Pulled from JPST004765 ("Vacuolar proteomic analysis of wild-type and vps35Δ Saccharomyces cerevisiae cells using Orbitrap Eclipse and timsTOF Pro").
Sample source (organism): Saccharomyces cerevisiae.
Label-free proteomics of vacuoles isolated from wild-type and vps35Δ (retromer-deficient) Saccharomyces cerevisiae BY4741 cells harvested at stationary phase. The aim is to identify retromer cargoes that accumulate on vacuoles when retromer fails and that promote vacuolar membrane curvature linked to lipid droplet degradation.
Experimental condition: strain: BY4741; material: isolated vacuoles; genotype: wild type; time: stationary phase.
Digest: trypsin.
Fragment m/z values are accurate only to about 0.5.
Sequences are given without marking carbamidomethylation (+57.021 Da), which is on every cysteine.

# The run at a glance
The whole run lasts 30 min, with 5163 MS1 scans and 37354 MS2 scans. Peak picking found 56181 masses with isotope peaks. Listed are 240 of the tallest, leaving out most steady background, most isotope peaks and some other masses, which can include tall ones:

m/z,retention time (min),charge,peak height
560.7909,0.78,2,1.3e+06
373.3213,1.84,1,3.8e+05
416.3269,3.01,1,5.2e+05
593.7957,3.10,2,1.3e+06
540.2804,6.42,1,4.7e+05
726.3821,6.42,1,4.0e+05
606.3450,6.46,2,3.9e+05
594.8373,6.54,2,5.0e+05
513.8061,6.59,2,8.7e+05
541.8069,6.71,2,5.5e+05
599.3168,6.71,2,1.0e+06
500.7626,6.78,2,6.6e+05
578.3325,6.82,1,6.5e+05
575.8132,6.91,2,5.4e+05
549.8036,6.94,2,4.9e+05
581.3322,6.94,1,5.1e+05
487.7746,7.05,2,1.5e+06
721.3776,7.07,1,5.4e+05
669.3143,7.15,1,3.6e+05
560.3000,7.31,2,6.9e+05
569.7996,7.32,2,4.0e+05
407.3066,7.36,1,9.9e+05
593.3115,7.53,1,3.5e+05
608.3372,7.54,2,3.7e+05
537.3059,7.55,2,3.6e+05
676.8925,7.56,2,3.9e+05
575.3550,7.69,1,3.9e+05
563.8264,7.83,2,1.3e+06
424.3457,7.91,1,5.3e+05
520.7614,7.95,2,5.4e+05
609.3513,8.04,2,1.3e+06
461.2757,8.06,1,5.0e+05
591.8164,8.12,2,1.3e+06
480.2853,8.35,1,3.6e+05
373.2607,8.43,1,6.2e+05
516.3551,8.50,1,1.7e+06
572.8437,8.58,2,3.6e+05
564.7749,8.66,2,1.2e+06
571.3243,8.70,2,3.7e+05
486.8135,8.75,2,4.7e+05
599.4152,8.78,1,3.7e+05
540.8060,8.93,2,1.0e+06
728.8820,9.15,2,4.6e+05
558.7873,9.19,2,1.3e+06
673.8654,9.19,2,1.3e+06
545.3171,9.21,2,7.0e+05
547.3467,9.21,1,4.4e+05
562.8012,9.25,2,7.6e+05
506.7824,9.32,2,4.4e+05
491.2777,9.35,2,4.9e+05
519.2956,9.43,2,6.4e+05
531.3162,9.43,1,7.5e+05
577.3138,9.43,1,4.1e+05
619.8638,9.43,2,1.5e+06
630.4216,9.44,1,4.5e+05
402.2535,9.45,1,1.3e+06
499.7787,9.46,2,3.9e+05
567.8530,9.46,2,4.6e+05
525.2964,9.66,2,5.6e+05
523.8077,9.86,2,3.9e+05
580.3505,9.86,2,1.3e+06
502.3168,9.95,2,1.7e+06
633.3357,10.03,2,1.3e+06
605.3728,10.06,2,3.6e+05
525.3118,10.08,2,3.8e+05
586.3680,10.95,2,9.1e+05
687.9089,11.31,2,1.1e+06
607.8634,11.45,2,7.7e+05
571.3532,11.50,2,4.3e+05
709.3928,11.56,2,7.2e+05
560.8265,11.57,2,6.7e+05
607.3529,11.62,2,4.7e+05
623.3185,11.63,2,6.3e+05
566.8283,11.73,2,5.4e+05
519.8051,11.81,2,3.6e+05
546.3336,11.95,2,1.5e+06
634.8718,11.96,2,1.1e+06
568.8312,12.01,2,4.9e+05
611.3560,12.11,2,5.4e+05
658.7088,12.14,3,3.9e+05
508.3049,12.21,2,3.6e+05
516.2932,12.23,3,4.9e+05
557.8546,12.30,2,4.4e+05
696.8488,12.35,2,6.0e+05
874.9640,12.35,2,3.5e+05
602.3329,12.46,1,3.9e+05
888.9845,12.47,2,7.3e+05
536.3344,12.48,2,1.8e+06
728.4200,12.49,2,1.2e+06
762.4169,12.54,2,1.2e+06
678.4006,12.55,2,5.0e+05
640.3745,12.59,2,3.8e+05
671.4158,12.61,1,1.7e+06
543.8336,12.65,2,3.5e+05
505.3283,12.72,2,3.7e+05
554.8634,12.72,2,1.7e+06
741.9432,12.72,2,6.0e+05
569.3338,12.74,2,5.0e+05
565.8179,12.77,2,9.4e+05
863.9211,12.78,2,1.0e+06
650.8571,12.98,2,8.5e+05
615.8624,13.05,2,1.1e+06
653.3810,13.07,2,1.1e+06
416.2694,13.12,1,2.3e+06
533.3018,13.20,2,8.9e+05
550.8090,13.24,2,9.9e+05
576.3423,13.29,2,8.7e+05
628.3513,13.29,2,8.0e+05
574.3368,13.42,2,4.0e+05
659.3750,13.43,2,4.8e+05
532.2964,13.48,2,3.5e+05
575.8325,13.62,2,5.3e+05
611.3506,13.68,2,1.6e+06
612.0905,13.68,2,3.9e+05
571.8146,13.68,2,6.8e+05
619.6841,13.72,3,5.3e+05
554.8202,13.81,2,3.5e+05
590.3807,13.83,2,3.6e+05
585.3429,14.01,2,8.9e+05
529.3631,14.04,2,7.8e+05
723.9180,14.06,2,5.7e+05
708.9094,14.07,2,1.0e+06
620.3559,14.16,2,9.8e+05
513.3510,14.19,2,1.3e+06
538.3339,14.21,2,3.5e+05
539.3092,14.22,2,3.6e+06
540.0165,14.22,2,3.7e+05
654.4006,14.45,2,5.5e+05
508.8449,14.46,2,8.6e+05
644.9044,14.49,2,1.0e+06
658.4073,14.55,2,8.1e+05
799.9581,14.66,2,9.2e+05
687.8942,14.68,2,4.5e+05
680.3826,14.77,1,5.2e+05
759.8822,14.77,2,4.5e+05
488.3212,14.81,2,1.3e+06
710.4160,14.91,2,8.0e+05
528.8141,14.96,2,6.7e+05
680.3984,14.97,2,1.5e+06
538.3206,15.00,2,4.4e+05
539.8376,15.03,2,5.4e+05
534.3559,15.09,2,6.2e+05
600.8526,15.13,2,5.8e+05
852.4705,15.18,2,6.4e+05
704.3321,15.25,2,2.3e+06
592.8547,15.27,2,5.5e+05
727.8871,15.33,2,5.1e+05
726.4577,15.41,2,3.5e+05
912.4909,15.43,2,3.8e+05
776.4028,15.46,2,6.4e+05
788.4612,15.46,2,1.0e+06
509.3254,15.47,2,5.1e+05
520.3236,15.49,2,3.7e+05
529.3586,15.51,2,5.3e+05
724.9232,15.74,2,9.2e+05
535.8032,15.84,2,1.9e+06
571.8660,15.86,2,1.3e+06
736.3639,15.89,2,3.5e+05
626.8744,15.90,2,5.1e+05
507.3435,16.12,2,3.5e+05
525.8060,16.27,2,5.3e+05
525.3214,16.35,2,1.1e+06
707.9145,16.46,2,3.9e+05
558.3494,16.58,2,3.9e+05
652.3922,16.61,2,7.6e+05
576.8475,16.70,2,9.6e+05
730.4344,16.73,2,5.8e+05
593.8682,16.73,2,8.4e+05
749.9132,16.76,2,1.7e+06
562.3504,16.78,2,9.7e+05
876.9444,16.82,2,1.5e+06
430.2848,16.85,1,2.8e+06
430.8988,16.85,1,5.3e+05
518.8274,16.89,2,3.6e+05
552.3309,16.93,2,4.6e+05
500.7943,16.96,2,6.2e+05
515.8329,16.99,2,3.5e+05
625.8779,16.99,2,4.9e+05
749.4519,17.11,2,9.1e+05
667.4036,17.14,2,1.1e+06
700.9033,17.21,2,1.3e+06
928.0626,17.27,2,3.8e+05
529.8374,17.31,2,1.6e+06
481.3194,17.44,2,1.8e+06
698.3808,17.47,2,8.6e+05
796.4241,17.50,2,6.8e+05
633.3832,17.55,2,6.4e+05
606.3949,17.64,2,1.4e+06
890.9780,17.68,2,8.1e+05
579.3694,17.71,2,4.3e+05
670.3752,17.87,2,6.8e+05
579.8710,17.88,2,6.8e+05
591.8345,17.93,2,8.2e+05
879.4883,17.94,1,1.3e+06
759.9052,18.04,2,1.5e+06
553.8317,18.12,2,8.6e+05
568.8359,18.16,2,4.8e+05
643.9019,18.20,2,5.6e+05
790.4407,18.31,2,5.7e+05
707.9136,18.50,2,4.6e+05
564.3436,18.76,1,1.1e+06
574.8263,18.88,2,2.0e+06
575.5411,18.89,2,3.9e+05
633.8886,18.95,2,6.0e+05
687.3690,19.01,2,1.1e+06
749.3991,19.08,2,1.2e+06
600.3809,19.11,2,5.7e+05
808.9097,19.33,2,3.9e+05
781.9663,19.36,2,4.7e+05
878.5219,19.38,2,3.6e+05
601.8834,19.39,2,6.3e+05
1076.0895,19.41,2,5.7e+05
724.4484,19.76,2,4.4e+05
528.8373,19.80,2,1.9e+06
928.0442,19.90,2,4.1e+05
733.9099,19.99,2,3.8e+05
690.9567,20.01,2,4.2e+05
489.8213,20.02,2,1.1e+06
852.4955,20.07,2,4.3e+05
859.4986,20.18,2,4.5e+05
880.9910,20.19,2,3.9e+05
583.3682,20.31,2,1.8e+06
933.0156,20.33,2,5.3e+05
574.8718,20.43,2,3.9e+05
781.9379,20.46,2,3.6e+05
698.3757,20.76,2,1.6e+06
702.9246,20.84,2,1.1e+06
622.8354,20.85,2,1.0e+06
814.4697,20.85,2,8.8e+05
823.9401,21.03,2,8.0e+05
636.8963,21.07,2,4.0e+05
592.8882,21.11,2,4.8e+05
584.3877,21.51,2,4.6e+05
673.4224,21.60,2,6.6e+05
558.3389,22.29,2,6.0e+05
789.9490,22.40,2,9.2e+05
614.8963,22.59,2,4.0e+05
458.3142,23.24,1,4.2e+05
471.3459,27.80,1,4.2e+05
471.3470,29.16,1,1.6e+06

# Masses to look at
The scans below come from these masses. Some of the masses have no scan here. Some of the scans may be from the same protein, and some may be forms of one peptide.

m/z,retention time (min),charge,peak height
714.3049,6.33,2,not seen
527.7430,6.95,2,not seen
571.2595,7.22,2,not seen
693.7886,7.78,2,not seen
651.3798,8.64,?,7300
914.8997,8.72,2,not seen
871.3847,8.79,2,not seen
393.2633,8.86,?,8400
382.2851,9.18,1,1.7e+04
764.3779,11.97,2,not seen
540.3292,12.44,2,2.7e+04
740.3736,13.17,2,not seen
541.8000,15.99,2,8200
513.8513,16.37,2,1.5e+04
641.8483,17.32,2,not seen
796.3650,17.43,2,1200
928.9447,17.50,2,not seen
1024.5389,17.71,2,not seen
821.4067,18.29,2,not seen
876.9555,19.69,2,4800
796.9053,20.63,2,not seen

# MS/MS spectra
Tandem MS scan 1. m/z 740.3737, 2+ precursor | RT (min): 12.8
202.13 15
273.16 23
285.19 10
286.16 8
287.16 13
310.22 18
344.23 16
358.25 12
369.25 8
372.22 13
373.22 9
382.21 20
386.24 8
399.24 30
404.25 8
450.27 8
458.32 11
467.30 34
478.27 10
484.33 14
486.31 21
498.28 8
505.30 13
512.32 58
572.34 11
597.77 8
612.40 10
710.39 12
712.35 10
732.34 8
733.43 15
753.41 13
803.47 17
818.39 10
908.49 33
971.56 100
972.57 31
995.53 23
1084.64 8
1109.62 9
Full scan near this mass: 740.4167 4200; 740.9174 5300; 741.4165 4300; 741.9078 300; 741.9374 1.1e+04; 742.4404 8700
Assigned peaks:
  467.30 b5-H2O
  908.49 y8
  273.16 b3
  995.53 y9 or b10
  344.23 a4
  202.13 b2
  372.22 b4
  753.41 b8-NH3
  710.39 y6
  572.34 b6
  285.19 y2
  386.24 y3
  498.28 y9 2+
Proposed peptide: SNAVLSPTPQVTEH
Certainty: 99%
Also possible: none

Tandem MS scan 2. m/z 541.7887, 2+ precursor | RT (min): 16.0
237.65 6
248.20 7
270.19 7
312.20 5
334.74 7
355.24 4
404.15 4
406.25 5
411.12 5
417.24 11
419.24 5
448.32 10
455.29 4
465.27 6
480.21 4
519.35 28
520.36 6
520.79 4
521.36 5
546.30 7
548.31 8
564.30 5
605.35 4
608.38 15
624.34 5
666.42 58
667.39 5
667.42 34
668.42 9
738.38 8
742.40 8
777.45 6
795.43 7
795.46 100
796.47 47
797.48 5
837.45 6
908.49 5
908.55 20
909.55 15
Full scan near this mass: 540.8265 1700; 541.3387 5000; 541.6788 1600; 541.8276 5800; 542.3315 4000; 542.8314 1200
Assigned peaks:
  795.46 y7
  666.42 y6
  796.47 y7 isotope
  519.35 y5
  908.55 y8
  417.24 b4
  448.32 y4
  248.20 y2
  270.19 b3-H2O
  546.30 b5-H2O
  777.45 y7-H2O
  520.36 y5 isotope
  667.39 y6 isotope
  564.30 b5
Proposed peptide: SSIEFASLTK
Certainty: 99%
Also possible: none

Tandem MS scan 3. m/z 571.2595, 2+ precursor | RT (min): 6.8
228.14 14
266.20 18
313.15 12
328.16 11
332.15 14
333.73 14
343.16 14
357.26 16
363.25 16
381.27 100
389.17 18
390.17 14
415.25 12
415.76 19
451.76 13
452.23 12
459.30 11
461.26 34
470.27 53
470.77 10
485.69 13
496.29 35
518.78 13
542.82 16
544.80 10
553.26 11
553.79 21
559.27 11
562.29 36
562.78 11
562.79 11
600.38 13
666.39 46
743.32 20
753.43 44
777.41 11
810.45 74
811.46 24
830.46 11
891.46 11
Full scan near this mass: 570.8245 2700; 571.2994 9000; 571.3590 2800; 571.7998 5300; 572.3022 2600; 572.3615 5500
Assigned peaks:
  381.27 y3
  810.45 y8
  470.27 y9 2+
  666.39 y6
  753.43 y7
  562.29 precursor-H2O 2+
  496.29 y4
  461.26 y9-H2O 2+
  811.46 y8 isotope
  743.32 b8-H2O
  389.17 b4
  266.20 y2-H2O
  363.25 y3-H2O
  332.15 b3
  333.73 y6 2+
Proposed peptide: SDEGSGLDPHK
Certainty: 99%
Also possible: none

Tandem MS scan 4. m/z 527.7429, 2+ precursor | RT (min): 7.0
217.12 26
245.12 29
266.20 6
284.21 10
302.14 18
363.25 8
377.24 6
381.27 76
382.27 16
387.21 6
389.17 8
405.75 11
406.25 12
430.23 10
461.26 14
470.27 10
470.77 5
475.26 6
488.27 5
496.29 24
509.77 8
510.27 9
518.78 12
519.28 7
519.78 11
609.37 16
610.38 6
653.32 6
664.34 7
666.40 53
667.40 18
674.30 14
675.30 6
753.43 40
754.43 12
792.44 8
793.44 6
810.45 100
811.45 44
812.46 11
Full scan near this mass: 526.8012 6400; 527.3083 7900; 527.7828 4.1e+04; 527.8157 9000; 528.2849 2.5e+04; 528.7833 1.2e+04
Compared with scan 3, the neutral mass is about 87.03 Da lighter. Recurring here: that scan's y3, y4, y6, y7, y8 and y9 2+. Shifted by that mass: that scan's b3 to 245.12 (b2 here), b4 to 302.14 (b3 here).
Assigned peaks:
  810.45 y8
  381.27 y3
  666.40 y6
  811.45 y8 isotope
  753.43 y7
  245.12 b2
  217.12 a2
  496.29 y4
  667.40 y6 isotope
  302.14 b3
  382.27 y3 isotope
  609.37 y5
  461.26 y9-H2O 2+
  674.30 b7
  518.78 precursor-H2O 2+
  754.43 y7 isotope
  405.75 y8 2+
  470.27 y9 2+
  284.21 y2
  363.25 y3-H2O
  389.17 b4
  792.44 y8-H2O
  675.30 b7 isotope
  610.38 y5 isotope
  377.24 y7 2+
  266.20 y2-H2O
Proposed peptide: DEGSGLDPHK
Certainty: 99%
Also possible: none

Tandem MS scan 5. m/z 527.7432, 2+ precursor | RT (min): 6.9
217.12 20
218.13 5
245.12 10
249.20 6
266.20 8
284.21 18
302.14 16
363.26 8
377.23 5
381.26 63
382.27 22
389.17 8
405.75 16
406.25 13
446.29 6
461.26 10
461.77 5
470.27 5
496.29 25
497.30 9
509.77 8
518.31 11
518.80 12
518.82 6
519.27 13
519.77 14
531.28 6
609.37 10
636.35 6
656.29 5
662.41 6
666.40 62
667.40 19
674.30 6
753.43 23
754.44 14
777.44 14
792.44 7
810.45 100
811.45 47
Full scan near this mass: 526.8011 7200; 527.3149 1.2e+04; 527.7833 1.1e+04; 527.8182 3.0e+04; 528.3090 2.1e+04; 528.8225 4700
Same precursor as scan 4 and at about the same time. Shared peaks include that scan's y4, y5, y6, y7, y7 2+, y8, y8 2+ and y9 2+.
Assigned peaks:
  810.45 y8
  381.26 y3
  666.40 y6
  811.45 y8 isotope
  496.29 y4
  753.43 y7
  382.27 y3 isotope
  217.12 a2
  667.40 y6 isotope
  284.21 y2
  405.75 y8 2+
  302.14 b3
  754.44 y7 isotope
  518.80 precursor-H2O 2+
  245.12 b2
  461.26 y9-H2O 2+
  609.37 y5
  497.30 y4 isotope
  389.17 b4
  363.26 y3-H2O
  266.20 y2-H2O
  792.44 y8-H2O
  674.30 b7
  531.28 a6
  446.29 b5
  656.29 b7-H2O
  470.27 y9 2+
  377.23 y7 2+
Proposed peptide: DEGSGLDPHK
Certainty: 99%
Also possible: none

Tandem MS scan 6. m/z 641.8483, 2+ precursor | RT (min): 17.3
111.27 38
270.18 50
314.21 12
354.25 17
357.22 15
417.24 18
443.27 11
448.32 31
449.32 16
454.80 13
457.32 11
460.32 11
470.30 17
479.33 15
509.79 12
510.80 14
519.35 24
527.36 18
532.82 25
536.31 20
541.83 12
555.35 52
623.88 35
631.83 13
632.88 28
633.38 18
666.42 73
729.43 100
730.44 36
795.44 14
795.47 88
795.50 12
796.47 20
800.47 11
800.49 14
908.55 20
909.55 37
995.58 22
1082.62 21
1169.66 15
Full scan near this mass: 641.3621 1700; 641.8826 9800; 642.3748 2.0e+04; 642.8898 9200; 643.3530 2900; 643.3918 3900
Compared with scan 2, this peptide measures about 200.12 Da heavier. Shared peaks include scan 2's y4, y5, y6, y7 and y8.
Assigned peaks:
  795.47 y7
  666.42 y6
  270.18 b3-H2O
  448.32 y4
  632.88 precursor-H2O 2+
  532.82 y10-H2O 2+
  519.35 y5
  995.58 y9
  1082.62 y10
  908.55 y8
  470.30 b5-H2O
  357.22 b4-H2O
  1169.66 y11
  454.80 y8 2+
  541.83 y10 2+
  460.32 a5
Proposed peptide: ISSSIEFASLTK
Certainty: 99%
Also possible: none

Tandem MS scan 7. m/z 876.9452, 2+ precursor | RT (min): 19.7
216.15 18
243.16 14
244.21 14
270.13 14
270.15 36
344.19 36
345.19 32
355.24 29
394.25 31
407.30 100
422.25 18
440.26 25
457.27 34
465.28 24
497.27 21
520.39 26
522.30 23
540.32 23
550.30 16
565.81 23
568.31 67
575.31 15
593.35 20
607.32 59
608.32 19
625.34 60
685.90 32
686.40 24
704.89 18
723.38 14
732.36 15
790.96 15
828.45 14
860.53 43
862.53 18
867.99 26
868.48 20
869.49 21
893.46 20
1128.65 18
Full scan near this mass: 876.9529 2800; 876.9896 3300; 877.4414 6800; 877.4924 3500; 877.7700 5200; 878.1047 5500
Assigned peaks:
  407.30 y3
  568.31 b7
  625.34 b8
  607.32 b8-H2O
  860.53 y7
  270.15 b3
  685.90 y14 2+
  355.24 a4
  867.99 precursor-H2O 2+
  520.39 y4
  440.26 b5
  540.32 a7
  497.27 b6
  593.35 y11 2+
  893.46 b11
  608.32 b8-H2O isotope
  422.25 b5-H2O
  1128.65 y10
  550.30 b7-H2O
  790.96 y16 2+
  243.16 y2-NH3
Proposed peptide: DGPLGGAGPGNPQDIFIK
Certainty: 99%
Also possible: none

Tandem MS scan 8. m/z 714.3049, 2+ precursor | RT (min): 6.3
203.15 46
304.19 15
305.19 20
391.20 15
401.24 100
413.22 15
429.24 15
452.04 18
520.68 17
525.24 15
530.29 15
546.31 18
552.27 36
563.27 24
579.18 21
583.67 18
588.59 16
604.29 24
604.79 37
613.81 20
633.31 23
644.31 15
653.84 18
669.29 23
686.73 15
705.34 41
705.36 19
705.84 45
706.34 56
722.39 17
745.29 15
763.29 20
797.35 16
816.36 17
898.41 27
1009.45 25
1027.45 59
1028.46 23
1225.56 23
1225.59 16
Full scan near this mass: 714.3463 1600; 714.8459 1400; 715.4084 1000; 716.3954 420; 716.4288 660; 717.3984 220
Assigned peaks:
  401.24 y4
  1027.45 b9
  203.15 y2
  705.34 precursor-H2O 2+
  898.41 b8
  1009.45 b9-H2O
  1028.46 b9 isotope
  669.29 b6
  1225.56 b11
  797.35 b7
  530.29 y5
  304.19 y3
Proposed peptide: NTDHSNQTEPTPS
Certainty: 99%
Also possible: none

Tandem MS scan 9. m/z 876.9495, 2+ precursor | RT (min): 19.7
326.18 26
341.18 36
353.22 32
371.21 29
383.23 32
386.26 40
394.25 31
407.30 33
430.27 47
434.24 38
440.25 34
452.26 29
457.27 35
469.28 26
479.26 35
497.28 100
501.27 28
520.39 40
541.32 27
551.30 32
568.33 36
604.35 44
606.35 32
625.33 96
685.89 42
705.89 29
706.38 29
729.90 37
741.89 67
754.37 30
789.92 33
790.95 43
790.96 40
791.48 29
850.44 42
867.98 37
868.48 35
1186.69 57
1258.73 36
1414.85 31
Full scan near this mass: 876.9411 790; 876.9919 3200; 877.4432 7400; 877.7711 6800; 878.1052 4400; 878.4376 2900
The same precursor as scan 7 and at about the same time. Recurring here: that scan's b5, b6, b7, b8, y3, y4, y14 2+ and y16 2+.
Assigned peaks:
  497.28 b6
  625.33 b8
  790.95 y16 2+
  685.89 y14 2+
  520.39 y4
  867.98 precursor-H2O 2+
  568.33 b7
  479.26 b6-H2O
  440.25 b5
  407.30 y3
  383.23 b4
  469.28 a6
Proposed peptide: DGPLGGAGPGNPQDIFIK
Certainty: 85%
Also possible: none

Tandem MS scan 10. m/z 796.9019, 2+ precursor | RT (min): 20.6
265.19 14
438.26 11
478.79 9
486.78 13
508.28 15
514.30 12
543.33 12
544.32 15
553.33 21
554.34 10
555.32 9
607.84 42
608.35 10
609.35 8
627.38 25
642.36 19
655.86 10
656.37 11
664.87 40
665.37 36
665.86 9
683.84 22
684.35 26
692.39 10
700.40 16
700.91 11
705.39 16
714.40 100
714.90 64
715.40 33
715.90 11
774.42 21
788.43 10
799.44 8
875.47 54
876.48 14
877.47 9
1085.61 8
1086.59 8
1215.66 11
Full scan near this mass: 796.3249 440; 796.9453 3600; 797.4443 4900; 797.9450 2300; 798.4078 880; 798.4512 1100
Assigned peaks:
  714.40 b12 2+
  875.47 b7
  607.84 b10 2+
  664.87 b11 2+
  627.38 b5
  774.42 b6
  700.40 y6-H2O
  508.28 y4
  265.19 y2
  876.48 b7 isotope
  486.78 b8 2+
  514.30 b4
  543.33 b9 2+
  438.26 b7 2+
  1085.61 b9
Proposed peptide: RVEEIM(ox)TPIENVF
Certainty: 99%
Also possible: none

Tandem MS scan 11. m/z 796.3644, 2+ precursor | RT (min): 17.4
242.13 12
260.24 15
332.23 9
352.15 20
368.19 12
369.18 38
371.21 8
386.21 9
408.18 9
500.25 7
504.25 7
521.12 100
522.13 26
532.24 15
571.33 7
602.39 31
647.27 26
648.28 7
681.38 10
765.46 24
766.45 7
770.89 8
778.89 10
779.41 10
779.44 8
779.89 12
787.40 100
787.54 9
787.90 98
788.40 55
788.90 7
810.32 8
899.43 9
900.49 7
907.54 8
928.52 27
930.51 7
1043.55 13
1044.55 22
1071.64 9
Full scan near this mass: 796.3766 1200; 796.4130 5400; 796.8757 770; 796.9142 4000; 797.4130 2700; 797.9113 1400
Assigned peaks:
  787.40 precursor-H2O 2+
  369.18 b3-NH3
  602.39 y5
  928.52 y7
  647.27 b5-NH3
  765.46 y6
  260.24 y2
  532.24 b4-NH3
  1043.55 y8
  242.13 y2-H2O
  368.19 b3-H2O
  386.21 b3
  810.32 b6-NH3
  766.45 y6 isotope
  648.28 b5-NH3 isotope
Proposed peptide: QQEYDYYNDLLK
Certainty: 99%
Also possible: none

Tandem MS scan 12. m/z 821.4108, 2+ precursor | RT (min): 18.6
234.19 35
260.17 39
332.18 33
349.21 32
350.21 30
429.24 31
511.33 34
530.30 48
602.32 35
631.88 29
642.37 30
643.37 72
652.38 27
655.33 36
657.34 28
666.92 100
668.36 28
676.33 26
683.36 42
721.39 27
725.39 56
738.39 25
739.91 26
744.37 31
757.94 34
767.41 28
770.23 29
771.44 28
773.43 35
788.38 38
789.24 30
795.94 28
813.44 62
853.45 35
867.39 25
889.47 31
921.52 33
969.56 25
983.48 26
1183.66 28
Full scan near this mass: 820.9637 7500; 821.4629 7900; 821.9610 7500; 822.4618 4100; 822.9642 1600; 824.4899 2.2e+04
Assigned peaks:
  725.39 y7
  853.45 y9
  234.19 y2
  511.33 b5-H2O
  349.21 y3
  642.37 b6
  668.36 y6
  721.39 y14 2+
  983.48 y10-NH3
Proposed peptide: SLLNTLM(ox)GAGGVYDSK
Certainty: 99%
Also possible: none

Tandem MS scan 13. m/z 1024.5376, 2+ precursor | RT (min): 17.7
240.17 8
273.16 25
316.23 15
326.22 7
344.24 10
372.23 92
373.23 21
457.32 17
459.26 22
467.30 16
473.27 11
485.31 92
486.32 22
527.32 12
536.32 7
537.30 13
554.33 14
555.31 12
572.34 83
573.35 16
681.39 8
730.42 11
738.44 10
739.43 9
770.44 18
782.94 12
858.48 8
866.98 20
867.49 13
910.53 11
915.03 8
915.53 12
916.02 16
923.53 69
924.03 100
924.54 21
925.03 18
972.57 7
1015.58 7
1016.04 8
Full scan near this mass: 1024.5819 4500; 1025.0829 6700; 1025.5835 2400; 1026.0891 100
Relative to scan 1, this peptide measures about 568.33 Da heavier. Recurring here: that scan's b3, b4 and b6. Shifted by that mass: that scan's b2 to 770.44 (b8 here).
Assigned peaks:
  924.03 y18 2+
  372.23 b4
  485.31 b5
  572.34 b6
  923.53 b18 2+
  273.16 b3
  486.32 b5 isotope
  373.23 b4 isotope
  866.98 b17 2+
  770.44 b8
  457.32 a5
  467.30 b5-H2O
  573.35 b6 isotope
  316.23 y3
  554.33 b6-H2O
  867.49 b9
  527.32 y10 2+
  344.24 a4
  681.39 y13-H2O 2+
  1015.58 precursor-H2O 2+
Proposed peptide: SNAVLSPTPQVTEHGTIIPS
Certainty: 99%
Also possible: none

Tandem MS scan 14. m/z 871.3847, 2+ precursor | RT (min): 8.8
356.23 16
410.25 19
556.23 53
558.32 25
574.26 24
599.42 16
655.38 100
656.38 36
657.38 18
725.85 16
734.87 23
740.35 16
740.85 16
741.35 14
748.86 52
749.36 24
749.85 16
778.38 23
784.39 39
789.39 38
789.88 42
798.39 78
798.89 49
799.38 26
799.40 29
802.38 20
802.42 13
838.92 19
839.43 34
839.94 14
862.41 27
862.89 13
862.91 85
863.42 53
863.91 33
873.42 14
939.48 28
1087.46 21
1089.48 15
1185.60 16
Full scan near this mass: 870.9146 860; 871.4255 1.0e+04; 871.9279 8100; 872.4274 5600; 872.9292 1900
Assigned peaks:
  655.38 y6
  798.39 b14 2+
  556.23 b5-H2O
  748.86 b13 2+
  656.38 y6 isotope
  939.48 y8
  862.41 precursor-H2O 2+
  558.32 y5
  574.26 b5
  734.87 y13 2+
  778.38 y14 2+
  1087.46 b9
  802.38 y7
  725.85 y13-H2O 2+
  356.23 y3-H2O
Proposed peptide: WSGENTQHM(ox)PPSQVQ
Certainty: 99%
Also possible: none

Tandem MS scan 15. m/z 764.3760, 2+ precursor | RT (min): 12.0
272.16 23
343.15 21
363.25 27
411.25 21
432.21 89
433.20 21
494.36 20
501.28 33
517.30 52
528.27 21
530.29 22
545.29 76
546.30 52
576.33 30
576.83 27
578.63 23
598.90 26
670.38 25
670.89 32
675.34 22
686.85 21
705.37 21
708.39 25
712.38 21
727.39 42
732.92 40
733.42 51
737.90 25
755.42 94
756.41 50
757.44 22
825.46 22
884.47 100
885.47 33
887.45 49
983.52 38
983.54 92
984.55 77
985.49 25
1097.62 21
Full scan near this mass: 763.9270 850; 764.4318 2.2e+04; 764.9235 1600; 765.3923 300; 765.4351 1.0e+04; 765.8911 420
Assigned peaks:
  884.47 y7
  983.54 y8
  432.21 b4
  545.29 b5
  517.30 a5
  887.45 b8
  885.47 y7 isotope
  363.25 y3-H2O
  670.38 y11 2+
  433.20 b4 isotope
  528.27 b5-NH3
  494.36 y4
Proposed peptide: STENIVENM(ox)LHPK
Certainty: 99%
Also possible: none

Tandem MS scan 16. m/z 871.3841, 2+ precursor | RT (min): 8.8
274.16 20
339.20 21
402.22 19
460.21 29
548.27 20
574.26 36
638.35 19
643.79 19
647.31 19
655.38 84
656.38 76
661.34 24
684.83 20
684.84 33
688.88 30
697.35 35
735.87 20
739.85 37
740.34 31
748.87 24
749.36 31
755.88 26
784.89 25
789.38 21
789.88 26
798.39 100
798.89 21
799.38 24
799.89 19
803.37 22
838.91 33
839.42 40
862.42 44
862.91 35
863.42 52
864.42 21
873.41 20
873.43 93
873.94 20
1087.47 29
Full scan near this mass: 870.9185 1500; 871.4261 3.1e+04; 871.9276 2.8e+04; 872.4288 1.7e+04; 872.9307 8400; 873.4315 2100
The same precursor as scan 14 and at about the same time. Shared peaks include that scan's b5, b9, b13 2+, b14 2+ and y6.
Assigned peaks:
  798.39 b14 2+
  655.38 y6
  862.42 precursor-H2O 2+
  574.26 b5
  684.84 b12 2+
  460.21 b4
  1087.47 b9
  748.87 b13 2+
  803.37 b7
  274.16 b2
  647.31 a6
  638.35 y6-NH3
Proposed peptide: WSGENTQHM(ox)PPSQVQ
Certainty: 99%
Also possible: none

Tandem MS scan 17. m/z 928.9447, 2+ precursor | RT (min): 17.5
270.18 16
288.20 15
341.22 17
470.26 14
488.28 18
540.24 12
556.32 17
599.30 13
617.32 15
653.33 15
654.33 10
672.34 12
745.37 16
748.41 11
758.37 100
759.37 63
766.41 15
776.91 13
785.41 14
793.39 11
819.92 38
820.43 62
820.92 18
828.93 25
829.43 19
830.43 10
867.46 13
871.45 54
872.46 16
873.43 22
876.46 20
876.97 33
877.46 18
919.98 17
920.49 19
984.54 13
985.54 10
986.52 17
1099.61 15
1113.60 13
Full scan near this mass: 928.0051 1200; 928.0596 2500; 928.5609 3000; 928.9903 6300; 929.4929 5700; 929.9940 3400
Assigned peaks:
  758.37 y7
  759.37 y7 isotope
  871.45 y8
  819.92 b15 2+ or y15-H2O 2+
  828.93 y15 2+
  873.43 b8
  876.46 b16 2+ or y16-H2O 2+
  488.28 b5
  919.98 precursor-H2O 2+
  341.22 b4-H2O
  986.52 b9
  556.32 y5
  872.46 y8 isotope
  745.37 b7
  270.18 b3-H2O
  653.33 y6-H2O
  617.32 b6
  1099.61 b10
  288.20 b3
  785.41 y14 2+
  470.26 b5-H2O
  984.54 y9
  599.30 b6-H2O
  985.54 y9 isotope
Proposed peptide: SLSAEEQQLLSDHAELS
Certainty: 99%
Also possible: none

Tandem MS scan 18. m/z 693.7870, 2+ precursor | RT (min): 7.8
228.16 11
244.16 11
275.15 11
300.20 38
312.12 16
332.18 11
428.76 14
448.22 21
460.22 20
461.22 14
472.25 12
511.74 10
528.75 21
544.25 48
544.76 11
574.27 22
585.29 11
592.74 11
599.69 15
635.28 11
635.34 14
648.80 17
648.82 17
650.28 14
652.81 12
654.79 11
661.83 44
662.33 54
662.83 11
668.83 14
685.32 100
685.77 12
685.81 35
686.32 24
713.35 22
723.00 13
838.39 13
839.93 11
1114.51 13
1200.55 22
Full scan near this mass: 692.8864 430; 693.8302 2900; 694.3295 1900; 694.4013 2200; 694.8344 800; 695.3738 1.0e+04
Compared with scan 16, this peptide measures about 355.19 Da lighter. Recurring here: scan 16's b4 and b5. Moved by the same mass: that scan's y6 to 300.20 (y3 here).
Assigned peaks:
  544.25 b9 2+
  300.20 y3
  574.27 b5
  1200.55 y11
  528.75 y9 2+
  460.22 b4
Proposed peptide: WSGENTQHM(ox)PPS
Certainty: 95%
Also possible: none

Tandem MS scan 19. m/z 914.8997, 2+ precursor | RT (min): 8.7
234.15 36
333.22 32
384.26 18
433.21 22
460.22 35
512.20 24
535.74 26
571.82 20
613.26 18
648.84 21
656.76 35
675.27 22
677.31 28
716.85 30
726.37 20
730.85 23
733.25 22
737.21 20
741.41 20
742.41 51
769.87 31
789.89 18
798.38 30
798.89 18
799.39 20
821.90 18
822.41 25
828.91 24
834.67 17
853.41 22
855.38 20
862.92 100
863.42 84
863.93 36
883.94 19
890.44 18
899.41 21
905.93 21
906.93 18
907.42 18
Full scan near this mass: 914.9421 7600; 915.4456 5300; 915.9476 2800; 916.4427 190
Relative to scan 14, this peptide measures about 87.03 Da heavier. Shared peaks include that scan's b14 2+. Shifted by that mass, divided by the ion's charge: scan 14's y6 to 742.41 (y7 here), y14 2+ to 821.90 (y15 2+ here).
Assigned peaks:
  742.41 y7
  234.15 y2
  460.22 b4
  333.22 y3
  798.38 b14 2+
  675.27 b6
  905.93 precursor-H2O 2+
  821.90 y15 2+
Proposed peptide: WSGENTQHM(ox)PPSQVQS
Certainty: 70%
Also possible: none

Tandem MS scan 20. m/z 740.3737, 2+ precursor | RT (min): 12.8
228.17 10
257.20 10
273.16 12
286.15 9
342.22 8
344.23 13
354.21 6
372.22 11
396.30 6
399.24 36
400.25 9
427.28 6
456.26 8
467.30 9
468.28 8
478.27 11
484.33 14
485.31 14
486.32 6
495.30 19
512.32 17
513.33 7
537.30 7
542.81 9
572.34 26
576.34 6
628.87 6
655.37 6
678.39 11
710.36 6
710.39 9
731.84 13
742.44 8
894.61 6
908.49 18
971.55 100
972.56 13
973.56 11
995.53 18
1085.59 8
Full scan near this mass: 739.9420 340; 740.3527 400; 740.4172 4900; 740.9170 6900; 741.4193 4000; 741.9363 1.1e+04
The same precursor as scan 1 and at about the same time. The peaks in common include scan 1's b3, b4, b6, y6 and y8.
Assigned peaks:
  572.34 b6
  908.49 y8
  995.53 y9 or b10
  485.31 y4 or b5
  344.23 a4
  273.16 b3
  372.22 b4
  710.39 y6
  467.30 b5-H2O or y4-H2O
  742.44 a8
  354.21 b4-H2O
Proposed peptide: SNAVLSPTPQVTEH
Certainty: 85%
Also possible: none

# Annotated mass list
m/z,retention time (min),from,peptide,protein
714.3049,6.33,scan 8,NTDHSNQTEPTPS,SEG1
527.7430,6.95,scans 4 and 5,DEGSGLDPHK,UTR2
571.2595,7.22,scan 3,SDEGSGLDPHK,UTR2
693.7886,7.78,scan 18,WSGENTQHM(ox)PPS,YBR287W
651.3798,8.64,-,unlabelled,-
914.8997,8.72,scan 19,WSGENTQHM(ox)PPSQVQS (uncertain),"YBR287W, if the peptide is right"
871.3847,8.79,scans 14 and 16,WSGENTQHM(ox)PPSQVQ,YBR287W
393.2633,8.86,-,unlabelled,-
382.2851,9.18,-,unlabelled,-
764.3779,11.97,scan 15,STENIVENM(ox)LHPK,ARA1
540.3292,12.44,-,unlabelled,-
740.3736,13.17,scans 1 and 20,SNAVLSPTPQVTEH,MAM3
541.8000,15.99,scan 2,SSIEFASLTK,ARA1
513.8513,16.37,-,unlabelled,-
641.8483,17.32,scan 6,ISSSIEFASLTK,ARA1
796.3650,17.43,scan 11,QQEYDYYNDLLK,RVS167
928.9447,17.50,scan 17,SLSAEEQQLLSDHAELS,MAM3
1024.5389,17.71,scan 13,SNAVLSPTPQVTEHGTIIPS,MAM3
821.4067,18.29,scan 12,SLLNTLM(ox)GAGGVYDSK,NUP157
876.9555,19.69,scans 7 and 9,DGPLGGAGPGNPQDIFIK,STF1
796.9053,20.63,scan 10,RVEEIM(ox)TPIENVF,MAM3

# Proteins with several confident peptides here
- Scans 1, 10, 13, 17 and 20: 4 peptides of Protein MAM3 (MAM3, Q12296). These scans cover residues 254-266, 470-489 and 536-552 of its 706 residues.
- Scans 2, 6 and 15: 3 peptides of D-arabinose dehydrogenase [NAD(P)+] heavy chain (ARA1, P38115). These scans cover residues 7-19 and 292-303 of its 344 residues.
- Scans 3, 4 and 5: 2 peptides of Congo red hypersensitive protein 2 (UTR2, P32623). These scans cover residues 339-349 of its 467 residues.
- Scans 14, 16 and 18: 2 peptides of Uncharacterized transporter YBR287W (YBR287W, P38355). These scans cover residues 179-193 of its 427 residues. Scan 19 may belong here too.